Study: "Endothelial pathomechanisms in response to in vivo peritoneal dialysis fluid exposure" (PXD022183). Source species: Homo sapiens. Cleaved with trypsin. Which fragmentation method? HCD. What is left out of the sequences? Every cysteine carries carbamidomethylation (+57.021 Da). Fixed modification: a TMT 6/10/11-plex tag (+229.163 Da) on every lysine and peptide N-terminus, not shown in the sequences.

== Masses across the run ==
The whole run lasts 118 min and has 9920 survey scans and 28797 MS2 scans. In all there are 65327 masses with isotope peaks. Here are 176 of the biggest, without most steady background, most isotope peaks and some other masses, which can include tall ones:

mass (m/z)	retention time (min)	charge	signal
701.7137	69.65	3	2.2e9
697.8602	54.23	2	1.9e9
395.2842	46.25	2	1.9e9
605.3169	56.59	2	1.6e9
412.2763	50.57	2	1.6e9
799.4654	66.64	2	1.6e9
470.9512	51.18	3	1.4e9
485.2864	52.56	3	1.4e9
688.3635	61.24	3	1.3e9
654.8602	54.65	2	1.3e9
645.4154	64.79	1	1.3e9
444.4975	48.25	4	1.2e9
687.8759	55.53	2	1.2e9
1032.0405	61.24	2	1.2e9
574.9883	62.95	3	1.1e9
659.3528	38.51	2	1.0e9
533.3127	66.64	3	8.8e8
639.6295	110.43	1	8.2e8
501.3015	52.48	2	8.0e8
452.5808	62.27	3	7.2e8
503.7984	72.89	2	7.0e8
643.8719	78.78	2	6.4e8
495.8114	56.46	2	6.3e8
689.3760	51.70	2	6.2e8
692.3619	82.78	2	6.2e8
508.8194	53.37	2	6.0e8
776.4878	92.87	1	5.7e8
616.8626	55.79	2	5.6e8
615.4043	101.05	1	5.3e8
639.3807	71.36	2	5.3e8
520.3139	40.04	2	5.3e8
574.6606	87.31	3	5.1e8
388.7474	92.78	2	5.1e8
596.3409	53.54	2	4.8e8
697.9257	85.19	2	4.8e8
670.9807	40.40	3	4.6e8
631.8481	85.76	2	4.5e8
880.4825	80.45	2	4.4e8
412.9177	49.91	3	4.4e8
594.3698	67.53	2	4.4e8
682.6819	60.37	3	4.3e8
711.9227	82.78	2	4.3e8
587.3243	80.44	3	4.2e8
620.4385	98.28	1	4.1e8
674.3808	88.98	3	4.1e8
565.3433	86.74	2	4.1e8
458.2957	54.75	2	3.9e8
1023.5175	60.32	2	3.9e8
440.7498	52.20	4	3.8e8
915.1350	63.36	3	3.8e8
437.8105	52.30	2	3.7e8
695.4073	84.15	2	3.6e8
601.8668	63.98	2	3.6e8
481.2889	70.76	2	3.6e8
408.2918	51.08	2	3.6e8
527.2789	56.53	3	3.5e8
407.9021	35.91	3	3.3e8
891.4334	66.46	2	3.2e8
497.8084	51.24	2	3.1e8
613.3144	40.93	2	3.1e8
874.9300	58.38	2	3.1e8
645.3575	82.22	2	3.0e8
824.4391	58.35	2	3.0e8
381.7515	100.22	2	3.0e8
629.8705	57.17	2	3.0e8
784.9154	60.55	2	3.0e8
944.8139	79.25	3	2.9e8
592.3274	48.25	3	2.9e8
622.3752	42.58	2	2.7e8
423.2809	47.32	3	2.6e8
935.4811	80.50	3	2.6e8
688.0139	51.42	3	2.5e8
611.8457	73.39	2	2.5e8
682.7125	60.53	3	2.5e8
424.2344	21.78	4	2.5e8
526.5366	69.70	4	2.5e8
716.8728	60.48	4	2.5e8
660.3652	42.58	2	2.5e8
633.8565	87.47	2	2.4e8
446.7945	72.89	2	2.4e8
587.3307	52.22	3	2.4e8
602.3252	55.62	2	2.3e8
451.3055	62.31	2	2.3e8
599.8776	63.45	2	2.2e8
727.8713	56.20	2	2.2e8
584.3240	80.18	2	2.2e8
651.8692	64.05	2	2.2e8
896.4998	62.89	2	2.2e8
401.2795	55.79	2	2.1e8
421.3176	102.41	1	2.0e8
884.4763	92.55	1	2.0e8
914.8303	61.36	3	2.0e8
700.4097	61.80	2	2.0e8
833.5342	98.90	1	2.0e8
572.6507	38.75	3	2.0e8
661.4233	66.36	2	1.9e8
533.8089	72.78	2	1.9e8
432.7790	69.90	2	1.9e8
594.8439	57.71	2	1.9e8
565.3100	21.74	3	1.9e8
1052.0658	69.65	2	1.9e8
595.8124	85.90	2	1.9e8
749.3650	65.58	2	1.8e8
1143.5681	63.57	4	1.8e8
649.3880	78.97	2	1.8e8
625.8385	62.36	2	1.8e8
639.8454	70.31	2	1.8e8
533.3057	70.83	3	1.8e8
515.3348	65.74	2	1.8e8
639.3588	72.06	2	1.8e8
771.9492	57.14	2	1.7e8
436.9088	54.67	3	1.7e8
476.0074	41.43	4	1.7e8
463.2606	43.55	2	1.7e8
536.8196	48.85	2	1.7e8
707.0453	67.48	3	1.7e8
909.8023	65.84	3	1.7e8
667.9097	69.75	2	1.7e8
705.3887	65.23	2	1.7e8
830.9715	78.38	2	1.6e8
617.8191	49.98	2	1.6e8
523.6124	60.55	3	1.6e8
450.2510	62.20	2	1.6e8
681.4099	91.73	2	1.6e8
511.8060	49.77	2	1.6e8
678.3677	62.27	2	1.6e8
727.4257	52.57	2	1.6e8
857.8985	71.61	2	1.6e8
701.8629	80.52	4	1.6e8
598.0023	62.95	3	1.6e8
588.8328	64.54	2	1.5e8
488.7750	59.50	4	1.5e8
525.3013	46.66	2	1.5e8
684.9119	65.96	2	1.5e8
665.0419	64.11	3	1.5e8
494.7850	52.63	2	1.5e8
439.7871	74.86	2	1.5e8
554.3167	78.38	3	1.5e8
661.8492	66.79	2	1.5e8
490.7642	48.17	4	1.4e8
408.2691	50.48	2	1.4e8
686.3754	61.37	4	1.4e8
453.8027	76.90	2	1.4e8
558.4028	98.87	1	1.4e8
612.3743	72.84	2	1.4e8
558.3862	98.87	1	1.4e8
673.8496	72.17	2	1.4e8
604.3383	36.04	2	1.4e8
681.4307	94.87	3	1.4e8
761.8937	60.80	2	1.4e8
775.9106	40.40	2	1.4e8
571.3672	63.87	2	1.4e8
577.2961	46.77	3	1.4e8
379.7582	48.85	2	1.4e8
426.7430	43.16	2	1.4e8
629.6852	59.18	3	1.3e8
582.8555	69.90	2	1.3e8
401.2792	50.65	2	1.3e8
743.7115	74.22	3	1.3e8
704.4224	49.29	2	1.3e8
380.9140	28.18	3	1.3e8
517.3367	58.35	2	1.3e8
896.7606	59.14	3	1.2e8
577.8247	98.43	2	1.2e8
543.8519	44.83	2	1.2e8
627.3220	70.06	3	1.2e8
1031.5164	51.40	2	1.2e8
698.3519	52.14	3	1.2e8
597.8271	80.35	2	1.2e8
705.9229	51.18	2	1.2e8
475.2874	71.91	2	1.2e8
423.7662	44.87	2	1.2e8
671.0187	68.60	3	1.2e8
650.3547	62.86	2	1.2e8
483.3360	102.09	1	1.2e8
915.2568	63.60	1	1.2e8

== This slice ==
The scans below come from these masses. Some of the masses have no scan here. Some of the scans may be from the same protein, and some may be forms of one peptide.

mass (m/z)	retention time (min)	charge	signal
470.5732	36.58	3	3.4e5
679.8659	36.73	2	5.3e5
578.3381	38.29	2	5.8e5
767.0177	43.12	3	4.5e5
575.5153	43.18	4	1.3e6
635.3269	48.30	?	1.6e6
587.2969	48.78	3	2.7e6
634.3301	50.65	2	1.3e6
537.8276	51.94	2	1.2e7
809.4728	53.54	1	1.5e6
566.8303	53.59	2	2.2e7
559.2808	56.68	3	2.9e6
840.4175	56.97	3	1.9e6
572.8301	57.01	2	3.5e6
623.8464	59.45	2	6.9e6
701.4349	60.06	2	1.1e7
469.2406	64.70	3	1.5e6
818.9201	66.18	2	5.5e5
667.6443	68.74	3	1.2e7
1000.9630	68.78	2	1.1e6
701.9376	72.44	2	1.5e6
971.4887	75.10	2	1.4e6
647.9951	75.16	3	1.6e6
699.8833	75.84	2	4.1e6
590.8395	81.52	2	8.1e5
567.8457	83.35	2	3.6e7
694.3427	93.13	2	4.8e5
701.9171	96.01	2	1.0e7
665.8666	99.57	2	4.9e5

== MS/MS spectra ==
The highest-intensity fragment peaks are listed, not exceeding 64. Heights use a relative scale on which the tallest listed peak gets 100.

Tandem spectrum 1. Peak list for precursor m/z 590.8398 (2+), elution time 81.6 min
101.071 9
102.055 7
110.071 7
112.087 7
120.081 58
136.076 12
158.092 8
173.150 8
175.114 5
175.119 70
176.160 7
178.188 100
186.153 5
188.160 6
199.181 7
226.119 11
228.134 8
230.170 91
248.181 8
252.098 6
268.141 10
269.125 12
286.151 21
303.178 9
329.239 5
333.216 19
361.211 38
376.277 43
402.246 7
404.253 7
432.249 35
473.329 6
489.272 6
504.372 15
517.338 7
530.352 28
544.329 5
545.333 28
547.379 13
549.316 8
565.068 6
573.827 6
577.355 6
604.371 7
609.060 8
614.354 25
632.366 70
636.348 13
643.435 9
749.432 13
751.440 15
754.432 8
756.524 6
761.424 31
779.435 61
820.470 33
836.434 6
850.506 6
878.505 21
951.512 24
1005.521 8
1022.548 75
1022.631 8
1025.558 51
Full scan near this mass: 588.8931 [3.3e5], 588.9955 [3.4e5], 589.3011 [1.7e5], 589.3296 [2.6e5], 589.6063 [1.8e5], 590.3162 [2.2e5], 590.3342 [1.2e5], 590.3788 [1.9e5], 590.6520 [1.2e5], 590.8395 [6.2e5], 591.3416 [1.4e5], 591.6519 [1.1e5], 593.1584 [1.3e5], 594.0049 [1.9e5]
Peak labels: y1 +R = 175.12 | y2 +Q = 303.18 | y3 +V = 402.25 | y4 +F = 549.32 | y5 +S = 636.35 | y6 +L = 749.43 | y7 +A = 820.47 | b1 +M = 361.21 | b2 +A = 432.25 | b3 +L = 545.33 | b4 +S = 632.37 | b5 +F = 779.44 | b6 +V = 878.51 | y1-17 = 158.09 | y2-17 = 286.15 | b4-18 = 614.35 | b5-18 = 761.42 | a1 = 333.22 | a2 = 404.25 | a3 = 517.34 | a4 = 604.37 | a5 = 751.44 | a6 = 850.51 | internal VQ = 228.13 | Q immonium = 101.07 | R-17 immonium = 112.09 | F immonium = 120.08 | tag ion = 230.17
Candidate peptides:
* MALSFVQR (prob. 0.99)

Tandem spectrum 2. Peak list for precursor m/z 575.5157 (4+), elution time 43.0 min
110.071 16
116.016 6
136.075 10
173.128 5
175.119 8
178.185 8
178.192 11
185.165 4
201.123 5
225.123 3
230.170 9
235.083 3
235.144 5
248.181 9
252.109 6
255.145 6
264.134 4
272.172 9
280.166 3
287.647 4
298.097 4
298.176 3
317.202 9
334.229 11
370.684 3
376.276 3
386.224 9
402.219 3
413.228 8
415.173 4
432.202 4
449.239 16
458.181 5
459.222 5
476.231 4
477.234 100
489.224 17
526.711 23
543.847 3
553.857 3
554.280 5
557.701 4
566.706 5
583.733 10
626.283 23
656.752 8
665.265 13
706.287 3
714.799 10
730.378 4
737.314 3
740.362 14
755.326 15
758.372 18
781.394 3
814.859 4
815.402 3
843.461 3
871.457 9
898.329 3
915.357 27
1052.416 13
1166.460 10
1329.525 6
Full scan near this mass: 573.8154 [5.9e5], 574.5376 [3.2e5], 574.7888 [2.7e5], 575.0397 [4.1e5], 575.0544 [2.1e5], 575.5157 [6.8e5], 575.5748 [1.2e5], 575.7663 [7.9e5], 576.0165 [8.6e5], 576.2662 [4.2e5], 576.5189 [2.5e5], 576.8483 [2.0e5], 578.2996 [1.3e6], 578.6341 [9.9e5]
Peak labels: y1 +R = 175.12 | y2 +P = 272.17 | y3 +C = 432.20 | y4 +G = 489.22 | y5 +H = 626.28 | y6 +E = 755.33 | y7 +C = 915.36 | y7(2+) = 458.18 | y8 +H = 1052.42 | y8(2+) = 526.71 | y9 +N = 1166.46 | y9(2+) = 583.73 | y10 +Y = 1329.53 | y10(2+) = 665.27 | y11(2+) +V = 714.80 | y13(2+) +SL = 814.86 | b1 +S = 317.20 | b2 +C = 477.23 | b5 +PPS = 758.37 | b6 +L = 871.46 | y2-17 = 255.15 | y3-17 = 415.17 | y6-18 = 737.31 | y7-17 = 898.33 | y10-17(2+) = 656.75 | y11-17(2+) = 706.29 | b2-18 = 459.22 | b5-18 = 740.36 | a2 = 449.24 | a5 = 730.38 | a6 = 843.46 | internal SL-28 = 173.13 | internal SL = 201.12 | internal NH = 252.11 | internal PSL-18 = 280.17 | internal HC = 298.10 | internal PSL = 298.18 | H immonium = 110.07 | Y immonium = 136.08 | tag ion = 230.17
Candidate peptides:
* SCPPSLVYNHCEHGCPR (prob. 0.99)

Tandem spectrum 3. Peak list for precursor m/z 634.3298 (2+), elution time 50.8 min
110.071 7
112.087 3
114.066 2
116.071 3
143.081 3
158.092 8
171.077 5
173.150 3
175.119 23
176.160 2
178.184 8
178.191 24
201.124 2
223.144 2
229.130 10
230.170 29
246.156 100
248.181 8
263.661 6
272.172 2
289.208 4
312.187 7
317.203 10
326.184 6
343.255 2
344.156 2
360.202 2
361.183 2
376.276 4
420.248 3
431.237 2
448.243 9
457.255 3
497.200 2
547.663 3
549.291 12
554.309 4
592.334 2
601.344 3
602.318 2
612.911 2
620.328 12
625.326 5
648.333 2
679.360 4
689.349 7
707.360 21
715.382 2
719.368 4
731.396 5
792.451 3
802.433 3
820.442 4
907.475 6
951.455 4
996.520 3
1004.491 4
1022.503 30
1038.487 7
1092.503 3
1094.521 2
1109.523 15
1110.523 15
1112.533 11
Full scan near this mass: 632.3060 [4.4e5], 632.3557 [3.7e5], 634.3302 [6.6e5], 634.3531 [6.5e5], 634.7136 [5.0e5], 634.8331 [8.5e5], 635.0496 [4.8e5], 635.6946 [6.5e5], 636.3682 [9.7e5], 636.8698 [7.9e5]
Peak labels: y1 +R = 175.12 | y2 +A = 246.16 | y3 +D = 361.18 | y6 +SLS = 648.33 | y7 +A = 719.37 | y9 +MT = 951.46 | b1 +S = 317.20 | b2 +M = 448.24 | b3 +T = 549.29 | b4 +A = 620.33 | b5 +S = 707.36 | b6 +L = 820.44 | b7 +S = 907.48 | b8 +D = 1022.50 | y1-17 = 158.09 | y2-17 = 229.13 | y3-17 = 344.16 | b4-18 = 602.32 | b5-18 = 689.35 | b6-18 = 802.43 | b8-18 = 1004.49 | a1 = 289.21 | a2 = 420.25 | a4 = 592.33 | a5 = 679.36 | a6 = 792.45 | p-18(2+) = 625.33 | internal SL = 201.12 | R-17 immonium = 112.09 | tag ion = 230.17
Candidate peptides:
* SMTASLSDAR (prob. 0.99)

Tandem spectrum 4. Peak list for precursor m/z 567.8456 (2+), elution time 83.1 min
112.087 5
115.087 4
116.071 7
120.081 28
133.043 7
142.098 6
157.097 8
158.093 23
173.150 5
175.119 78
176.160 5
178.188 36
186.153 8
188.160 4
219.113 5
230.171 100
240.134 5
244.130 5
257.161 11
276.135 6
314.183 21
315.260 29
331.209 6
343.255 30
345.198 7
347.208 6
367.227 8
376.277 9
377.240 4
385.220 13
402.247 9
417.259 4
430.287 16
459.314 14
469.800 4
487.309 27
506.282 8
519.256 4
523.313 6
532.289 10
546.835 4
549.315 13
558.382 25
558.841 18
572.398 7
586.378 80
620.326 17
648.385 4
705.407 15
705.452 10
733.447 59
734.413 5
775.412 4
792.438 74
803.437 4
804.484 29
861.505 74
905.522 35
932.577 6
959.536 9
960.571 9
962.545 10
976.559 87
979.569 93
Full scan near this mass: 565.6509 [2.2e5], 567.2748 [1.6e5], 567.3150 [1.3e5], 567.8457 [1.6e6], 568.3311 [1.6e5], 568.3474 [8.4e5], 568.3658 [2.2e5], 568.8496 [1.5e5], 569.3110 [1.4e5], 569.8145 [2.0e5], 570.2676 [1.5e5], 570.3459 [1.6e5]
Peak labels: y1 +R = 175.12 | y3 +GV = 331.21 | y4 +A = 402.25 | y5 +F = 549.32 | y6 +V = 648.39 | y7 +G = 705.41 | y8 +S = 792.44 | b1 +L = 343.26 | b2 +S = 430.29 | b3 +G = 487.31 | b4 +V = 586.38 | b5 +F = 733.45 | b6 +A = 804.48 | b7 +G = 861.51 | b8 +V = 960.57 | y1-17 = 158.09 | y2-17 = 257.16 | y3-17 = 314.18 | y4-17 = 385.22 | y5-17 = 532.29 | y8-17 = 775.41 | a1 = 315.26 | a3 = 459.31 | a4 = 558.38 | a5 = 705.45 | a8 = 932.58 | p-18(2+) = 558.84 | internal GV = 157.10 | internal FA = 219.11 | internal SGV = 244.13 | internal FAG = 276.14 | R-17 immonium = 112.09 | F immonium = 120.08 | tag ion = 230.17
Candidate peptides:
* LSGVFAGVR (prob. 0.99)

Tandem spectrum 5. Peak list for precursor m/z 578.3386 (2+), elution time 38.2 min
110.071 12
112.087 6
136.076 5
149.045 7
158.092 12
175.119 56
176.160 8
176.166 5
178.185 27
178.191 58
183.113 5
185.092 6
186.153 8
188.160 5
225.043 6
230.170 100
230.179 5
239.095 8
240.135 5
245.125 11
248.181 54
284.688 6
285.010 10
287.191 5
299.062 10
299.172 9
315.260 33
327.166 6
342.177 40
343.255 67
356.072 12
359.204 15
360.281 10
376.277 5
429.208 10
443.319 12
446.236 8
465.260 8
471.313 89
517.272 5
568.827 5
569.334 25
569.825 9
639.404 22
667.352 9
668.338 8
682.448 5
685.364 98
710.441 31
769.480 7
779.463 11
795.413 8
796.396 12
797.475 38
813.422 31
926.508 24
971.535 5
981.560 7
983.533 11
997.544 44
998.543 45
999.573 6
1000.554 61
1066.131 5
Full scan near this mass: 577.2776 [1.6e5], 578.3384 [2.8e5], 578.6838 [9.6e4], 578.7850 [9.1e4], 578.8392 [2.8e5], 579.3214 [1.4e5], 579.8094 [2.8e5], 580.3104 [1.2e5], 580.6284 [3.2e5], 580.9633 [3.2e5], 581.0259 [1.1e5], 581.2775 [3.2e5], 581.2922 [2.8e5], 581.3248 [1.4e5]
Peak labels: y1 +R = 175.12 | y3 +PS = 359.20 | y4 +S = 446.24 | y5 +A = 517.27 | y7 +PA = 685.36 | y8 +Q = 813.42 | b1 +L = 343.26 | b2 +Q = 471.31 | b4 +PA = 639.40 | b5 +A = 710.44 | b6 +S = 797.48 | b8 +PS = 981.56 | y1-17 = 158.09 | y2-17 = 245.13 | y3-17 = 342.18 | y4-17 = 429.21 | y7-18 = 667.35 | y7-17 = 668.34 | y8-18 = 795.41 | y8-17 = 796.40 | b6-18 = 779.46 | a1 = 315.26 | a2 = 443.32 | a5 = 682.45 | a6 = 769.48 | p-18(2+) = 569.33 | p-17(2+) = 569.83 | internal SP = 185.09 | internal PAA = 240.14 | internal PAAS = 327.17 | R-17 immonium = 112.09 | tag ion = 230.17
Candidate peptides:
* LQPAASPSR (prob. 0.99)

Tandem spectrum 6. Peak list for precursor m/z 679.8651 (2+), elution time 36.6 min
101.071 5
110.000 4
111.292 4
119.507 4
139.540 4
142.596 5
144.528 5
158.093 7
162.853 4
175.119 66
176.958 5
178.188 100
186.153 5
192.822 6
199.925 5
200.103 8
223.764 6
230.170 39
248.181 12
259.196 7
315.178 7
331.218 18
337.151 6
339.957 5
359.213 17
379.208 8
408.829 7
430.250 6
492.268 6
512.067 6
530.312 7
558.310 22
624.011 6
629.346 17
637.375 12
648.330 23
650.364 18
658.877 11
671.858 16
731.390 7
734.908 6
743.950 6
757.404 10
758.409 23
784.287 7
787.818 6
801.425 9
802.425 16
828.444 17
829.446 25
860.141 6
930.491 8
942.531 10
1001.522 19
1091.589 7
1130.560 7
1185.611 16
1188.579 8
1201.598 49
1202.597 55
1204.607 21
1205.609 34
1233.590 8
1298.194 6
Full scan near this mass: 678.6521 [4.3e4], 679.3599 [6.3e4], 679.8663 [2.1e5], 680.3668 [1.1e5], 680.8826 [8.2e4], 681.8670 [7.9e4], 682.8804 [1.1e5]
Peak labels: y1 +R = 175.12 | y7 = 801.43 | b1 +E = 359.21 | b2 +A = 430.25 | b3 +Q = 558.31 | b4 +A = 629.35 | b5 +Q = 757.40 | b6 +A = 828.44 | y1-17 = 158.09 | a1 = 331.22 | a3 = 530.31 | Q immonium = 101.07 | tag ion = 230.17
Candidate peptides:
* EAQAQALQDR (prob. 0.99)

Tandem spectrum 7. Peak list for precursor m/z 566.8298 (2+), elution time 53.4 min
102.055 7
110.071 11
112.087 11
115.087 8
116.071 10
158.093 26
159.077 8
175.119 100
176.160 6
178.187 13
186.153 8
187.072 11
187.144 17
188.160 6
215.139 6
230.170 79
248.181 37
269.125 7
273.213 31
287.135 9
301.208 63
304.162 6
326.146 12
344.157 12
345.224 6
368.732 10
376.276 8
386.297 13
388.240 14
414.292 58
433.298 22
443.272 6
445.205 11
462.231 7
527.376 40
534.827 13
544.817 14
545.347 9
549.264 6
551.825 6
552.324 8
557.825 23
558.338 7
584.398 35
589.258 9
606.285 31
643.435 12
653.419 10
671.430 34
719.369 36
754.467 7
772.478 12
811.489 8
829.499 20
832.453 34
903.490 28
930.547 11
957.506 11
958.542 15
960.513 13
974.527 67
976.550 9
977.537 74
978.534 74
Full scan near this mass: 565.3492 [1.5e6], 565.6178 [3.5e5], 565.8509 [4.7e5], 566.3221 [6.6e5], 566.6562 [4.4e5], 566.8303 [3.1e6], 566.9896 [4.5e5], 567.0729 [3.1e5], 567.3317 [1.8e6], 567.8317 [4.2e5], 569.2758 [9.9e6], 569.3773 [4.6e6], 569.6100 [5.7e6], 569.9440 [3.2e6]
Peak labels: y1 +R = 175.12 | y2 +E = 304.16 | y4 +TG = 462.23 | y5 +S = 549.26 | y6 +G = 606.29 | y7 +L = 719.37 | y8 +L = 832.45 | b1 +A = 301.21 | b2 +L = 414.29 | b3 +L = 527.38 | b4 +G = 584.40 | b5 +S = 671.43 | b6 +T = 772.48 | b7 +G = 829.50 | b8 +E = 958.54 | y1-17 = 158.09 | y2-17 = 287.14 | y3-17 = 344.16 | y4-17 = 445.21 | y6-17 = 589.26 | b5-18 = 653.42 | b6-18 = 754.47 | b7-18 = 811.49 | a1 = 273.21 | a2 = 386.30 | a5 = 643.44 | a8 = 930.55 | p-18(2+) = 557.83 | internal TG = 159.08 | internal GE = 187.07 | E immonium = 102.06 | R-17 immonium = 112.09 | tag ion = 230.17
Candidate peptides:
* ALLGSTGER (prob. 0.99)

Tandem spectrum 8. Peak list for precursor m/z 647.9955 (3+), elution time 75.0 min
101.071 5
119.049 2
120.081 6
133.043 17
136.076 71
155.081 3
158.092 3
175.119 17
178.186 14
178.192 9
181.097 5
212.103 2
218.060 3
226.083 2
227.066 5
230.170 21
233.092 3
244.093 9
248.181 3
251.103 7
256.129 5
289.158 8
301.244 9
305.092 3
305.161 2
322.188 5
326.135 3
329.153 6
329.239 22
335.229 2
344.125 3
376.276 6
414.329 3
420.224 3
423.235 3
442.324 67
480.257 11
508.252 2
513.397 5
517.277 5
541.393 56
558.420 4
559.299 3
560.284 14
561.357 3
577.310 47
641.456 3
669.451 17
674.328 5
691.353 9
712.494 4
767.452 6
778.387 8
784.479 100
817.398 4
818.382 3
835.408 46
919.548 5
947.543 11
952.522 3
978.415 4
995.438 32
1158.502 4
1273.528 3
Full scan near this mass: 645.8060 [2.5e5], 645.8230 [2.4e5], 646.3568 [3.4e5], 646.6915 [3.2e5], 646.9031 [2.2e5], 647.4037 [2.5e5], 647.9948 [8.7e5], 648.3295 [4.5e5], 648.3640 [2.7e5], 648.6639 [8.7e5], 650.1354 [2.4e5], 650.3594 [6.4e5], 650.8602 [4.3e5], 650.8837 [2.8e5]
Peak labels: y1 +R = 175.12 | y2 +F = 322.19 | y3 +T = 423.24 | y4 +G = 480.26 | y5 +P = 577.31 | y5(2+) = 289.16 | y6 +N = 691.35 | y7 +S = 778.39 | y8 +G = 835.41 | y9 +C = 995.44 | y10 +Y = 1158.50 | y11 +D = 1273.53 | b1 +V = 329.24 | b2 +L = 442.32 | b3 +V = 541.39 | b4 +Q = 669.45 | b5 +D = 784.48 | b6 +Y = 947.54 | y1-17 = 158.09 | y2-17 = 305.16 | y5-18 = 559.30 | y5-17 = 560.28 | y6-17 = 674.33 | y8-18 = 817.40 | y8-17 = 818.38 | y9-17 = 978.42 | b5-17 = 767.45 | a1 = 301.24 | a2 = 414.33 | a3 = 513.40 | a4 = 641.46 | a6 = 919.55 | internal PG = 155.08 | internal NP = 212.10 | internal CG = 218.06 | internal QD = 244.09 | internal PGT = 256.13 | internal CGS = 305.09 | Q immonium = 101.07 | F immonium = 120.08 | C(cam) immonium = 133.04 | Y immonium = 136.08 | tag ion = 230.17
Candidate peptides:
* VLVQDYCGSNPGTFR (prob. 0.99)

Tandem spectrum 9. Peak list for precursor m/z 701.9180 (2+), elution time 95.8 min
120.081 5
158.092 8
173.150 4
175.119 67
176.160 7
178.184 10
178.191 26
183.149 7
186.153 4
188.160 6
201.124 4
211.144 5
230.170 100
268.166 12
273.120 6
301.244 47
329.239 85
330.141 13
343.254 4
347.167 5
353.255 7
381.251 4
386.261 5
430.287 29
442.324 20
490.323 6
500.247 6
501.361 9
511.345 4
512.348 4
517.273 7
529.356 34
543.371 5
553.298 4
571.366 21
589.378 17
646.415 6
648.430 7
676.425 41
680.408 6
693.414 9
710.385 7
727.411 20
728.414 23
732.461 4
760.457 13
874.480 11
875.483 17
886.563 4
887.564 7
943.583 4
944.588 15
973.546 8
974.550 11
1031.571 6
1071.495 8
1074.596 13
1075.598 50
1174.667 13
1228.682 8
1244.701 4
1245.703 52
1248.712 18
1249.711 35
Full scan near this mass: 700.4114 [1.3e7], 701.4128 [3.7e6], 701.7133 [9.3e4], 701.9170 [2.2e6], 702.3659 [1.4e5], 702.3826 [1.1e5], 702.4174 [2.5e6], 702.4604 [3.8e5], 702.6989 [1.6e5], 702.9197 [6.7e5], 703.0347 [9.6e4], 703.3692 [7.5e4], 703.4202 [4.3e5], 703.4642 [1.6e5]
Peak labels: y1 +R = 175.12 | y3 +GD = 347.17 | y5 +GI = 517.27 | y7 +PI = 727.41 | y8 +F = 874.48 | y9 +V = 973.55 | y10 +T = 1074.60 | b1 +V = 329.24 | b2 +T = 430.29 | b3 +V = 529.36 | b4 +F = 676.43 | b6 +PI = 886.56 | b7 +G = 943.58 | y1-17 = 158.09 | y2-17 = 273.12 | y3-17 = 330.14 | y5-17 = 500.25 | y7-17 = 710.39 | b3-18 = 511.35 | a1 = 301.24 | a3 = 501.36 | a4 = 648.43 | internal PI-28 = 183.15 | internal TV = 201.12 | internal PI = 211.14 | internal PIG = 268.17 | internal PIGI = 381.25 | internal PIGIGD = 553.30 | F immonium = 120.08 | tag ion = 230.17
Candidate peptides:
* VTVFPIGIGDR (prob. 0.99)

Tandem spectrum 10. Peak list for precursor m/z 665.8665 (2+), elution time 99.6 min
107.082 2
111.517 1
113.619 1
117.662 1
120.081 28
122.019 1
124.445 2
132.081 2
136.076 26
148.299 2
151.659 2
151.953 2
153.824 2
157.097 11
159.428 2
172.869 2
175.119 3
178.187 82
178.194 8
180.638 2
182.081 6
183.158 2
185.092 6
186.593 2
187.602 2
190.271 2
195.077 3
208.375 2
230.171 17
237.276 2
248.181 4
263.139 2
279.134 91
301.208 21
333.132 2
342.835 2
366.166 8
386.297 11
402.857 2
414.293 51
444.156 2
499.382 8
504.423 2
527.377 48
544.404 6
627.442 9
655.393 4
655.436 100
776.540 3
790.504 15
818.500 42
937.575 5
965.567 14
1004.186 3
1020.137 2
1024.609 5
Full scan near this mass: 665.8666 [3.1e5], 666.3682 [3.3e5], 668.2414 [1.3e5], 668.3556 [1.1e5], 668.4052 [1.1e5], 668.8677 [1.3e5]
Peak labels: y1 +Y = 182.08 | y2 +P = 279.13 | y3 +S = 366.17 | b1 +A = 301.21 | b2 +L = 414.29 | b3 +I = 527.38 | b4 +Q = 655.44 | b5 +Y = 818.50 | b6 +F = 965.57 | a2 = 386.30 | a3 = 499.38 | a4 = 627.44 | a5 = 790.50 | a6 = 937.58 | internal SP-28 = 157.10 | internal SP = 185.09 | F immonium = 120.08 | Y immonium = 136.08 | tag ion = 230.17
Candidate peptides:
* ALIQYFSPY (prob. 0.99)

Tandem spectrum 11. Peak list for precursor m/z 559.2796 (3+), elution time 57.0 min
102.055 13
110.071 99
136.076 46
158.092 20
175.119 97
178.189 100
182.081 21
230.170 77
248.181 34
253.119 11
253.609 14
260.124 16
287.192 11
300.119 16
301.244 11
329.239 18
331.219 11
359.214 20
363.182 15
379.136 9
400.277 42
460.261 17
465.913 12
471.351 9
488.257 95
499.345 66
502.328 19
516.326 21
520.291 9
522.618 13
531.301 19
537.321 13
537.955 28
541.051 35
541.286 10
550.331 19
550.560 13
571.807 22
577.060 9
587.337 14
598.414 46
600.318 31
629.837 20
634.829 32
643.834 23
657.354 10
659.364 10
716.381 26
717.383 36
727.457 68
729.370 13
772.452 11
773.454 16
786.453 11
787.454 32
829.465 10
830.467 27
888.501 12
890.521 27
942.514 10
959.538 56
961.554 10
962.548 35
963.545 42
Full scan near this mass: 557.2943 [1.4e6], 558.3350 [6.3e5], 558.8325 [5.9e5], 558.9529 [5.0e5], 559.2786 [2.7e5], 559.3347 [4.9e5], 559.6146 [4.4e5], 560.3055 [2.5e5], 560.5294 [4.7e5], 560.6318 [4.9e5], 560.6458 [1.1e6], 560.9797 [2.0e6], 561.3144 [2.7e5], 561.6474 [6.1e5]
Peak labels: y1 +Y = 182.08 | y2 +A = 253.12 | b1 +V = 329.24 | b2 +A = 400.28 | b3 +V = 499.35 | b4 +V = 598.41 | b5 +E = 727.46 | b6 +Y = 890.52 | b8(2+) +HD = 571.81 | b9(2+) +G = 600.32 | b10(2+) +S = 643.83 | b10-18(2+) = 634.83 | a1 = 301.24 | a3 = 471.35 | E immonium = 102.06 | H immonium = 110.07 | Y immonium = 136.08 | tag ion = 230.17
Candidate peptides:
* VAVVEYHDGSHAY (prob. 0.99)

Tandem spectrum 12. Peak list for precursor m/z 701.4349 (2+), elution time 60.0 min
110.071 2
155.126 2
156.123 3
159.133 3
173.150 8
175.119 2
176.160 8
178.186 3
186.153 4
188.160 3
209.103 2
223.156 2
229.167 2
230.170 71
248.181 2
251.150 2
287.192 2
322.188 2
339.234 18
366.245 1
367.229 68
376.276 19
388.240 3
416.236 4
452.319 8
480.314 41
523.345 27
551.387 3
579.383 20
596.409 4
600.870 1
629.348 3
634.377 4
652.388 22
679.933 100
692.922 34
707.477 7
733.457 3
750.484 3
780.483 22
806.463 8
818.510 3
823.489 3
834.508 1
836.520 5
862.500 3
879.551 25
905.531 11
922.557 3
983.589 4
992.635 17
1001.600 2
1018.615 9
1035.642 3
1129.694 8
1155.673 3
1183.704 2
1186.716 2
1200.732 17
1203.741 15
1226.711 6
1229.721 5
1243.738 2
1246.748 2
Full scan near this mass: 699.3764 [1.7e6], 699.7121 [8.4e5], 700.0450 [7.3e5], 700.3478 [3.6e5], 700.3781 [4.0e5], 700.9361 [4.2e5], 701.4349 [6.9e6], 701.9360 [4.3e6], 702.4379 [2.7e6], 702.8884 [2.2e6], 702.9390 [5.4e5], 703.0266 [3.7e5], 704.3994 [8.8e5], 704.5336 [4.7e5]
Peak labels: none made
Candidate peptides: not identified

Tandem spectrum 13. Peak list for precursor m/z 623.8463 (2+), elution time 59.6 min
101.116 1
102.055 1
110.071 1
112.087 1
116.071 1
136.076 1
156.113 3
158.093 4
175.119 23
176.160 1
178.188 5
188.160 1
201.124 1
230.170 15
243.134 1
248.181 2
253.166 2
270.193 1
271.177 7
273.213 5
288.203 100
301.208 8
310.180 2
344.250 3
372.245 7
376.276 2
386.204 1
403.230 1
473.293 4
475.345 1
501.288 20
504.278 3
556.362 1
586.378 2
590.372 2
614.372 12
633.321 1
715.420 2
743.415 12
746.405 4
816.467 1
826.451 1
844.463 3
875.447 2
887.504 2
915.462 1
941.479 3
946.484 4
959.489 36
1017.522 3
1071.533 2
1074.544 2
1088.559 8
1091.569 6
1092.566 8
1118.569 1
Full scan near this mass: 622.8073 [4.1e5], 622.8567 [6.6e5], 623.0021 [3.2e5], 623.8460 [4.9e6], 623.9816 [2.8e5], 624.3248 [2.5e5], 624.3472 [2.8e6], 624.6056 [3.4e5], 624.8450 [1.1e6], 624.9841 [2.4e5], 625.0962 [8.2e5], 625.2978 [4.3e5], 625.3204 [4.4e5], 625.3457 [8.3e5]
Peak labels: y1 +R = 175.12 | y2 +I = 288.20 | y3 +D = 403.23 | y4 +T = 504.28 | y5 +E = 633.32 | y6 +L = 746.41 | y7 +E = 875.45 | y8 +A = 946.48 | b1 +A = 301.21 | b2 +A = 372.25 | b3 +E = 501.29 | b4 +L = 614.37 | b5 +E = 743.42 | b6 +T = 844.46 | b7 +D = 959.49 | y1-17 = 158.09 | y2-18 = 270.19 | y2-17 = 271.18 | y3-17 = 386.20 | b6-18 = 826.45 | b7-18 = 941.48 | a1 = 273.21 | a2 = 344.25 | a3 = 473.29 | a4 = 586.38 | a5 = 715.42 | a6 = 816.47 | internal EL = 243.13 | E immonium = 102.06 | R-17 immonium = 112.09 | tag ion = 230.17
Candidate peptides:
* AAELETDIR (prob. 0.99)

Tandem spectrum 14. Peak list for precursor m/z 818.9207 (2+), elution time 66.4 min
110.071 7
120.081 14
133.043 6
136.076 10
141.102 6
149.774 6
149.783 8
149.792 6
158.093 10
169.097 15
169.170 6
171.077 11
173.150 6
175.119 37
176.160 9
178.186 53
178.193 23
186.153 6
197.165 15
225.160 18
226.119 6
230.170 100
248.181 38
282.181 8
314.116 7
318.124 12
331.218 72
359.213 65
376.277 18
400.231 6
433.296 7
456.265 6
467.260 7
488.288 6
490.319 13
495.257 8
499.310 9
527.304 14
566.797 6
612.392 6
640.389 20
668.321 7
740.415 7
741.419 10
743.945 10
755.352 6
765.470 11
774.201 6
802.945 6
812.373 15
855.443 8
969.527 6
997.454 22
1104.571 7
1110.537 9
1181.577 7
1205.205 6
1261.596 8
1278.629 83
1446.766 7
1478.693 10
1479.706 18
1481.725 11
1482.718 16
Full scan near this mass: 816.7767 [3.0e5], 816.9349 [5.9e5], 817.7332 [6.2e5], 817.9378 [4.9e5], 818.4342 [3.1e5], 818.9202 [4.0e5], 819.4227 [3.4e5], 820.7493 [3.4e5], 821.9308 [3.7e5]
Peak labels: y1 +R = 175.12 | y5 = 668.32 | y6 +S = 755.35 | y7 +G = 812.37 | y9 +GQ = 997.45 | y10 +L = 1110.54 | y11 +A = 1181.58 | y12 +P = 1278.63 | b1 +E = 359.21 | b2 +P = 456.27 | b3 +A = 527.30 | b4 +L = 640.39 | b8 = 969.53 | y1-17 = 158.09 | y2-17 = 318.12 | y12-17 = 1261.60 | a1 = 331.22 | a3 = 499.31 | a4 = 612.39 | internal PA-28 = 141.10 | internal PA = 169.10 | internal PAL = 282.18 | internal PALGQ = 467.26 | F immonium = 120.08 | C(cam) immonium = 133.04 | tag ion = 230.17
Candidate peptides:
* EPALGQGSFSVCR (prob. 0.99)

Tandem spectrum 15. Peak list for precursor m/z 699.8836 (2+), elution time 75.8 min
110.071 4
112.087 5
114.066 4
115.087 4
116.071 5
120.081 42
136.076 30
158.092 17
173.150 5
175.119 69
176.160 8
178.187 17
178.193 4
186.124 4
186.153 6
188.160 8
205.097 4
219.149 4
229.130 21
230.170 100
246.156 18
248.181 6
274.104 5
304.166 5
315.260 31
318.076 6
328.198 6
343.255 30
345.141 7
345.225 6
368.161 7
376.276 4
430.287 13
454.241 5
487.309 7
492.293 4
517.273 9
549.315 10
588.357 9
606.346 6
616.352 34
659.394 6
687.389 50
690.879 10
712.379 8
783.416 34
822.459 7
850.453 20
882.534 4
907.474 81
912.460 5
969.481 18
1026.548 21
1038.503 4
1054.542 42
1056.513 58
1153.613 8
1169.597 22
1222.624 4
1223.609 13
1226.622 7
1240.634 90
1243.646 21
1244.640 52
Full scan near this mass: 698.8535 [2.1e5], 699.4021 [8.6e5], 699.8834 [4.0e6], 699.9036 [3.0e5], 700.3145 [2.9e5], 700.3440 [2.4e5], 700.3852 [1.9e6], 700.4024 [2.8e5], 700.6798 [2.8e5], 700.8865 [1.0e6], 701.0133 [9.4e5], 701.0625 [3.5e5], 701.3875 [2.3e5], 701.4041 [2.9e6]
Peak labels: y1 +R = 175.12 | y2 +A = 246.16 | y3 +V = 345.23 | y4 +F = 492.29 | y5 +G = 549.32 | y6 +Y = 712.38 | y7 +A = 783.42 | y8 +E = 912.46 | y9 +G = 969.48 | y10 +S = 1056.51 | b1 +L = 343.26 | b2 +S = 430.29 | b3 +G = 487.31 | b4 +E = 616.35 | b5 +A = 687.39 | b6 +Y = 850.45 | b7 +G = 907.47 | b8 +F = 1054.54 | b9 +V = 1153.61 | y1-17 = 158.09 | y2-17 = 229.13 | y3-17 = 328.20 | y10-18 = 1038.50 | a1 = 315.26 | a4 = 588.36 | a5 = 659.39 | a6 = 822.46 | a8 = 1026.55 | p-18(2+) = 690.88 | internal GF = 205.10 | internal SGE = 274.10 | internal GFV = 304.17 | internal SGEA = 345.14 | internal YGF = 368.16 | R-17 immonium = 112.09 | F immonium = 120.08 | Y immonium = 136.08 | tag ion = 230.17
Candidate peptides:
* LSGEAYGFVAR (prob. 0.99)

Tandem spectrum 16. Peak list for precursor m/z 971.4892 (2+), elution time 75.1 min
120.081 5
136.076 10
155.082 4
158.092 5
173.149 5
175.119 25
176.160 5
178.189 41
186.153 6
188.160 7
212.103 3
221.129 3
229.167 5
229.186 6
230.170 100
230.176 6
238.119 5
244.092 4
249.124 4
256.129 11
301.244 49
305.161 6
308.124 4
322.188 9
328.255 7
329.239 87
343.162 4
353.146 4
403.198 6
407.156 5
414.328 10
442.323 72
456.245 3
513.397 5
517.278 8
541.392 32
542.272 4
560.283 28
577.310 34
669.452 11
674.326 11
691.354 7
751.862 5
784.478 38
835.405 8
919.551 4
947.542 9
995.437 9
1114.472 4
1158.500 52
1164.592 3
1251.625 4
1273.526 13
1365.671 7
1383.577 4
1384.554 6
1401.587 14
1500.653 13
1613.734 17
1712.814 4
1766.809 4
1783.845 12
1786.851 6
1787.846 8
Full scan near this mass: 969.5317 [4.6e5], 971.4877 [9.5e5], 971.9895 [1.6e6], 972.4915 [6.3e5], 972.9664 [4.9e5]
The same neutral mass as scan 8, at another charge and at about the same time. Shared peaks include that scan's y1, y2, y5, y6, y8, y9, y10 and y11.
Peak labels: y1 +R = 175.12 | y2 +F = 322.19 | y5 +PGT = 577.31 | y6 +N = 691.35 | y8 +GS = 835.41 | y9 +C = 995.44 | y10 +Y = 1158.50 | y11 +D = 1273.53 | y12 +Q = 1401.59 | y13 +V = 1500.65 | y14 +L = 1613.73 | b1 +V = 329.24 | b2 +L = 442.32 | b3 +V = 541.39 | b4 +Q = 669.45 | b5 +D = 784.48 | b6 +Y = 947.54 | b8 +CG = 1164.59 | b9 +S = 1251.63 | b10 +N = 1365.67 | y1-17 = 158.09 | y2-17 = 305.16 | y5-17 = 560.28 | y6-17 = 674.33 | y12-18 = 1383.58 | y12-17 = 1384.55 | a1 = 301.24 | a2 = 414.33 | a3 = 513.40 | a6 = 919.55 | internal PG = 155.08 | internal NP = 212.10 | internal TF-28 = 221.13 | internal PGT-18 = 238.12 | internal QD = 244.09 | internal TF = 249.12 | internal PGT = 256.13 | internal VQD = 343.16 | internal PGTF = 403.20 | internal QDY = 407.16 | internal LVQD = 456.25 | F immonium = 120.08 | Y immonium = 136.08 | tag ion = 230.17
Candidate peptides:
* VLVQDYCGSNPGTFR (prob. 0.99)

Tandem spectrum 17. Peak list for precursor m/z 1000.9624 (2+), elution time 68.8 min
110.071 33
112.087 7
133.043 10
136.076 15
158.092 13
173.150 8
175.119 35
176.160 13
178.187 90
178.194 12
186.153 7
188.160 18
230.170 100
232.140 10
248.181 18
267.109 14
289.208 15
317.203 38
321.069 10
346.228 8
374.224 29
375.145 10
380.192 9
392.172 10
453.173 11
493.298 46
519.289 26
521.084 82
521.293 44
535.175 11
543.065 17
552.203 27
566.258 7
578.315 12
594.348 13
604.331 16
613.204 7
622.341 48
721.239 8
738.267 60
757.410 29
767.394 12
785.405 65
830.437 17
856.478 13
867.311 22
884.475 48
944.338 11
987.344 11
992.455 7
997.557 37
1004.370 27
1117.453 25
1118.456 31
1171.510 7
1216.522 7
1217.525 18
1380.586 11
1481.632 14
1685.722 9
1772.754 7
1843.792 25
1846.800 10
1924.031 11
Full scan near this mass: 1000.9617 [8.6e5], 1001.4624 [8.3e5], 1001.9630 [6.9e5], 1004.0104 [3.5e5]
Peak labels: y1 +R = 175.12 | y2 +G = 232.14 | y3 +C = 392.17 | y4 +C = 552.20 | y6 +GE = 738.27 | y7 +E = 867.31 | y8 +H = 1004.37 | y9 +L = 1117.45 | y10 +V = 1216.52 | b1 +S = 317.20 | b2 +G = 374.22 | b3 +F = 521.29 | b4 +T = 622.34 | b5 +Y = 785.41 | b6 +V = 884.48 | b7 +L = 997.56 | y1-17 = 158.09 | y3-17 = 375.15 | y4-17 = 535.18 | y6-17 = 721.24 | y8-17 = 987.34 | b4-18 = 604.33 | b5-18 = 767.39 | a1 = 289.21 | a2 = 346.23 | a3 = 493.30 | a4 = 594.35 | a5 = 757.41 | a6 = 856.48 | p-17(2+) = 992.46 | internal HE = 267.11 | internal CC = 321.07 | internal LHE = 380.19 | internal HEGE = 453.17 | H immonium = 110.07 | R-17 immonium = 112.09 | C(cam) immonium = 133.04 | Y immonium = 136.08 | tag ion = 230.17 | y9 M+1 = 1118.46
Candidate peptides:
* SGFTYVLHEGECCGR (prob. 0.99)

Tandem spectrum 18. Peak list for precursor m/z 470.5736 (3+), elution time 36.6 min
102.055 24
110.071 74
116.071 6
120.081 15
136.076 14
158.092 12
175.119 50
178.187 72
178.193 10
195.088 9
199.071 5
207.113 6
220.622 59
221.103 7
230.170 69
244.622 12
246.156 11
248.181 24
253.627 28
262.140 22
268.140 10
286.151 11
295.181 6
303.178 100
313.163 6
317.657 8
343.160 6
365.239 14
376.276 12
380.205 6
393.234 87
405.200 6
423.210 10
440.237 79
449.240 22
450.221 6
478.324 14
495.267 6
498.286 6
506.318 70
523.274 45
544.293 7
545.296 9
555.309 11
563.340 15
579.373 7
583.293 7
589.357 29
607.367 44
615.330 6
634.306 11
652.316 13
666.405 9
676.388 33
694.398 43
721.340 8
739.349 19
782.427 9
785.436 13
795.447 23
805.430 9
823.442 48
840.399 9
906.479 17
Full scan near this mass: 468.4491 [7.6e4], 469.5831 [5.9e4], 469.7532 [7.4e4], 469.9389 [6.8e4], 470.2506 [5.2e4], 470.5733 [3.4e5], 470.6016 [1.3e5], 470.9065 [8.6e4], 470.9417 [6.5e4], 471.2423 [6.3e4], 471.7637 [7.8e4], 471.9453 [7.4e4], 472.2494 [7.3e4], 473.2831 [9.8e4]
Peak labels: y1 +R = 175.12 | y2 +A = 246.16 | y3 +G = 303.18 | y4 +H = 440.24 | y4(2+) = 220.62 | b1 +Y = 393.23 | b2 +L = 506.32 | b3 +T = 607.37 | b4 +S = 694.40 | b5 +E = 823.44 | y1-17 = 158.09 | y3-17 = 286.15 | y4-17 = 423.21 | y5-64 = 523.27 | y6-64 = 652.32 | y7-64 = 739.35 | y8-64 = 840.40 | b3-18 = 589.36 | b4-18 = 676.39 | b5-18 = 805.43 | b6-64 = 906.48 | a1 = 365.24 | a2 = 478.32 | a3 = 579.37 | a4 = 666.41 | a5 = 795.45 | p-64(3+) = 449.24 | internal HG = 195.09 | E immonium = 102.06 | H immonium = 110.07 | Y immonium = 136.08 | tag ion = 230.17
Candidate peptides:
* YLTSEM(ox)HGAR (prob. 0.99)

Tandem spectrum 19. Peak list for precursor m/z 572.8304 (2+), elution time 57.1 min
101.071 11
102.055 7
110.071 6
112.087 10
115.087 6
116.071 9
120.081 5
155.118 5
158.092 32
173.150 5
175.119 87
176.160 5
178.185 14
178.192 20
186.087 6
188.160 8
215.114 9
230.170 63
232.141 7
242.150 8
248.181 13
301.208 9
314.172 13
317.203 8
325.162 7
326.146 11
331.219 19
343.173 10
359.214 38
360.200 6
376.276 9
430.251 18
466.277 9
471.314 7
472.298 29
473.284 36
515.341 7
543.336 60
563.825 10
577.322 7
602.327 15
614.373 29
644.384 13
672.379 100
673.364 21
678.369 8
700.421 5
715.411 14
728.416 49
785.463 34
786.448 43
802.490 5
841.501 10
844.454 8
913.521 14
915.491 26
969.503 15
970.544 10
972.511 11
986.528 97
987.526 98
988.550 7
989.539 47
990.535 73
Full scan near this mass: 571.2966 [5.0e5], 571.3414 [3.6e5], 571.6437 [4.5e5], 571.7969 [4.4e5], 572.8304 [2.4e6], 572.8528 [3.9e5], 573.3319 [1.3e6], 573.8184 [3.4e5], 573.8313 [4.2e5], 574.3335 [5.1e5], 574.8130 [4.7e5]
Peak labels: y1 +R = 175.12 | y2 +G = 232.14 | y3 +Q = 360.20 | y4 +L = 473.28 | y5 +E = 602.33 | y6 +A = 673.36 | y7 +L = 786.45 | b1 +E = 359.21 | b2 +L = 472.30 | b3 +A = 543.34 | b4 +E = 672.38 | b5 +L = 785.46 | b6 +Q = 913.52 | b7 +G = 970.54 | y1-17 = 158.09 | y2-17 = 215.11 | y3-17 = 343.17 | a1 = 331.22 | a3 = 515.34 | a4 = 644.38 | p-18(2+) = 563.83 | internal QG = 186.09 | internal LQ = 242.15 | internal LAE = 314.17 | Q immonium = 101.07 | E immonium = 102.06 | R-17 immonium = 112.09 | tag ion = 230.17
Candidate peptides:
* ELAELQGR (prob. 0.99)

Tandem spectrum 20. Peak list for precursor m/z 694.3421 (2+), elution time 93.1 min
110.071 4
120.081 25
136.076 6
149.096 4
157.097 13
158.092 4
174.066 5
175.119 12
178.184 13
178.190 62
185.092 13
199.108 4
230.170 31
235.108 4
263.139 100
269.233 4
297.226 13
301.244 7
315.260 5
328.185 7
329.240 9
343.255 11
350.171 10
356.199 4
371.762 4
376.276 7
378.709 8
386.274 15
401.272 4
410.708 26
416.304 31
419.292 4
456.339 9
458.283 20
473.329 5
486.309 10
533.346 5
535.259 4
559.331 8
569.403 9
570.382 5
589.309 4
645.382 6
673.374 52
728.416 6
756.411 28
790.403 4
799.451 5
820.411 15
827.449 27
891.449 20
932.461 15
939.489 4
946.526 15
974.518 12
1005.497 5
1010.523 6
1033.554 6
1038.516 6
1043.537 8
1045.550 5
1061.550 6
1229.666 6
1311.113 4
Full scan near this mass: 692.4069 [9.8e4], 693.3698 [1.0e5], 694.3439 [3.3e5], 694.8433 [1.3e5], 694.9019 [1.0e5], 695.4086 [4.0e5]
Peak labels: y2 +PF = 263.14 | y3 +S = 350.17 | b1 +V = 329.24 | b2 +E = 458.28 | b3 +T = 559.33 | b4 +N = 673.37 | b5 +M(ox) = 820.41 | b6 +A = 891.45 | b7 +F = 1038.52 | b5-64 = 756.41 | b6-64 = 827.45 | b7-64 = 974.52 | b8-64 = 1061.55 | a1 = 301.24 | a4 = 645.38 | a7 = 1010.52 | F immonium = 120.08 | tag ion = 230.17
Candidate peptides:
* VETNM(ox)AFSPF (prob. 0.99)

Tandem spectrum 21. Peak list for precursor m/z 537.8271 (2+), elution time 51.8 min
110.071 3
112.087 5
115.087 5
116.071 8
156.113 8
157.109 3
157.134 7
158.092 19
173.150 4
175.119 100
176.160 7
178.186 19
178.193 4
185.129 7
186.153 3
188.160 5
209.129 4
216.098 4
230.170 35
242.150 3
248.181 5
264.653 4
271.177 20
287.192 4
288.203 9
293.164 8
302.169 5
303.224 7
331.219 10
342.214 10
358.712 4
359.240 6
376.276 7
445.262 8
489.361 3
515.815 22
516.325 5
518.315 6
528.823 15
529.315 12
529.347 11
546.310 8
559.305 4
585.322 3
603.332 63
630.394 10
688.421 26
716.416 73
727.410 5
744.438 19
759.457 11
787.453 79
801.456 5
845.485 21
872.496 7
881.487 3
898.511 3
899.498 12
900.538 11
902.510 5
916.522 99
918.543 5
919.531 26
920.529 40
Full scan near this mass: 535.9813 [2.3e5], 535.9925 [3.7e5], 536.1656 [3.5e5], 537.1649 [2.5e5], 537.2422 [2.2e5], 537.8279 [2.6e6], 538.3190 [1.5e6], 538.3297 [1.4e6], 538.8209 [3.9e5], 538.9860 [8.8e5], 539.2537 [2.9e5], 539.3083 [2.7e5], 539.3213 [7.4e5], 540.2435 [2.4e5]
Peak labels: y1 +R = 175.12 | y2 +L = 288.20 | y3 +A = 359.24 | y5 +GL = 529.35 | y6 +T = 630.39 | y7 +N = 744.44 | b1 +T = 331.22 | b2 +N = 445.26 | b3 +T = 546.31 | b4 +G = 603.33 | b5 +L = 716.42 | b6 +A = 787.45 | b7 +L = 900.54 | y1-18 = 157.11 | y1-17 = 158.09 | y2-17 = 271.18 | y3-17 = 342.21 | y7-17 = 727.41 | b4-18 = 585.32 | a1 = 303.22 | a3 = 518.32 | a5 = 688.42 | a6 = 759.46 | p-18(2+) = 528.82 | p-17(2+) = 529.32 | internal LA-28 = 157.13 | internal LA = 185.13 | internal NT = 216.10 | internal GLA = 242.15 | R-17 immonium = 112.09 | tag ion = 230.17
Candidate peptides:
* TNTGLALR (prob. 0.99)

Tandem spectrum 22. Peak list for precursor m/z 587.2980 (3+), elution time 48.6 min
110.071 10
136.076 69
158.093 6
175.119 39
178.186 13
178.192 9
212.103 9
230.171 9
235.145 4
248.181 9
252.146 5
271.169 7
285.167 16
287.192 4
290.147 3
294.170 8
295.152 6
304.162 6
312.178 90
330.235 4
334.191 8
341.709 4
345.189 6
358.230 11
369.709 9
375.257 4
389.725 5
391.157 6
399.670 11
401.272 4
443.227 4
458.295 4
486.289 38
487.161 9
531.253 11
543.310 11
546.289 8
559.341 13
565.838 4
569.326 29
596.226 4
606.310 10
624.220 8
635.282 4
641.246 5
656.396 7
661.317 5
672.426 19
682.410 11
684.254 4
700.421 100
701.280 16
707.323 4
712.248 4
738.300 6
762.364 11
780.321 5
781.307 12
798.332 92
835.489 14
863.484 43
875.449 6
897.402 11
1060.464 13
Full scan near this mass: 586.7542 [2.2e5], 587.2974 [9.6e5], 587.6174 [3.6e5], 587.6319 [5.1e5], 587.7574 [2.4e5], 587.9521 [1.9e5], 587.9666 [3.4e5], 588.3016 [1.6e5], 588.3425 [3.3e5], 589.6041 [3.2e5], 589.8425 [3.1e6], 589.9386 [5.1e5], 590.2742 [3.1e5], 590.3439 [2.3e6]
Peak labels: y1 +R = 175.12 | y2 +H = 312.18 | y5 +NCD = 701.28 | y6 +P = 798.33 | y6(2+) = 399.67 | y7 +V = 897.40 | y8 +Y = 1060.46 | b1 +G = 287.19 | b2 +A = 358.23 | b3 +Q = 486.29 | b5 +TL = 700.42 | b6 +Y = 863.48 | y1-17 = 158.09 | y2-18 = 294.17 | y2-17 = 295.15 | y5-17 = 684.25 | y6-18 = 780.32 | y6-17 = 781.31 | y6-17(2+) = 391.16 | b4-18 = 569.33 | b5-18 = 682.41 | a2 = 330.24 | a3 = 458.30 | a5 = 672.43 | a6 = 835.49 | internal PN = 212.10 | internal PNCD = 487.16 | internal PNCDH = 624.22 | H immonium = 110.07 | Y immonium = 136.08 | tag ion = 230.17
Candidate peptides:
* GAQTLYVPNCDHR (prob. 0.99)

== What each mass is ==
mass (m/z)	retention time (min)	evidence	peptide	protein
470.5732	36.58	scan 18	YLTSEM(ox)HGAR	VWF
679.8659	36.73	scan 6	EAQAQALQDR	CROCC
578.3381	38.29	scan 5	LQPAASPSR	LIPE
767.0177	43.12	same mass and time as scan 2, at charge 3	SCPPSLVYNHCEHGCPR	VWF
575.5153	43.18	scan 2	SCPPSLVYNHCEHGCPR	VWF
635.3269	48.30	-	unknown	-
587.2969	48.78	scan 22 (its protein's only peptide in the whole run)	GAQTLYVPNCDHR	IGFBP6 (rests on one peptide)
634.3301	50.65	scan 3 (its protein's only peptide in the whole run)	SMTASLSDAR	SEC24A (rests on one peptide)
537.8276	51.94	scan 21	TNTGLALR	VWF
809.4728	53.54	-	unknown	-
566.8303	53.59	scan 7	ALLGSTGER	LIPE
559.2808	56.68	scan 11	VAVVEYHDGSHAY	VWF
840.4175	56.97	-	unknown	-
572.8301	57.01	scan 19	ELAELQGR	CROCC
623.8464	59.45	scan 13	AAELETDIR	PRPF6
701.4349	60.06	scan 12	unknown	-
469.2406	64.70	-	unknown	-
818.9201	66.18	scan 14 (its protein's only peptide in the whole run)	EPALGQGSFSVCR	RPS6KA4 (rests on one peptide)
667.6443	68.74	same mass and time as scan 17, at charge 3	SGFTYVLHEGECCGR	VWF
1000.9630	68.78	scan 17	SGFTYVLHEGECCGR	VWF
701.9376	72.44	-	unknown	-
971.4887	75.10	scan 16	VLVQDYCGSNPGTFR	VWF
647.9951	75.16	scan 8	VLVQDYCGSNPGTFR	VWF
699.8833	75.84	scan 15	LSGEAYGFVAR	VWF
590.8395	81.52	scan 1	MALSFVQR	GPS1
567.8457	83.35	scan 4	LSGVFAGVR	LIPE
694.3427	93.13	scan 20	VETNM(ox)AFSPF	SERPING1
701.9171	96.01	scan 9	VTVFPIGIGDR	VWF
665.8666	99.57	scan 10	ALIQYFSPY	GPS1

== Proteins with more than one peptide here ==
- Scans 1 and 10: 2 peptides of COP9 signalosome complex subunit 1 (GPS1, Q13098). These scans cover residues 77-84 and 373-381 of its 491 residues.
- Scans 2, 8, 9, 11, 15, 16, 17, 18 and 21: 8 peptides of von Willebrand factor (VWF, P04275). These scans cover residues 129-139, 892-906, 1316-1328, 1576-1583, 1780-1789, 1820-1830, 2202-2218 and 2479-2493 of its 2813 residues.
- Scans 4, 5 and 7: 3 peptides of Hormone-sensitive lipase (LIPE, Q05469). These scans cover residues 334-342, 710-718 and 758-766 of its 1076 residues.
- Scans 6 and 19: 2 peptides of Rootletin (CROCC, Q5TZA2). These scans cover residues 1302-1309 and 1676-1685 of its 2017 residues.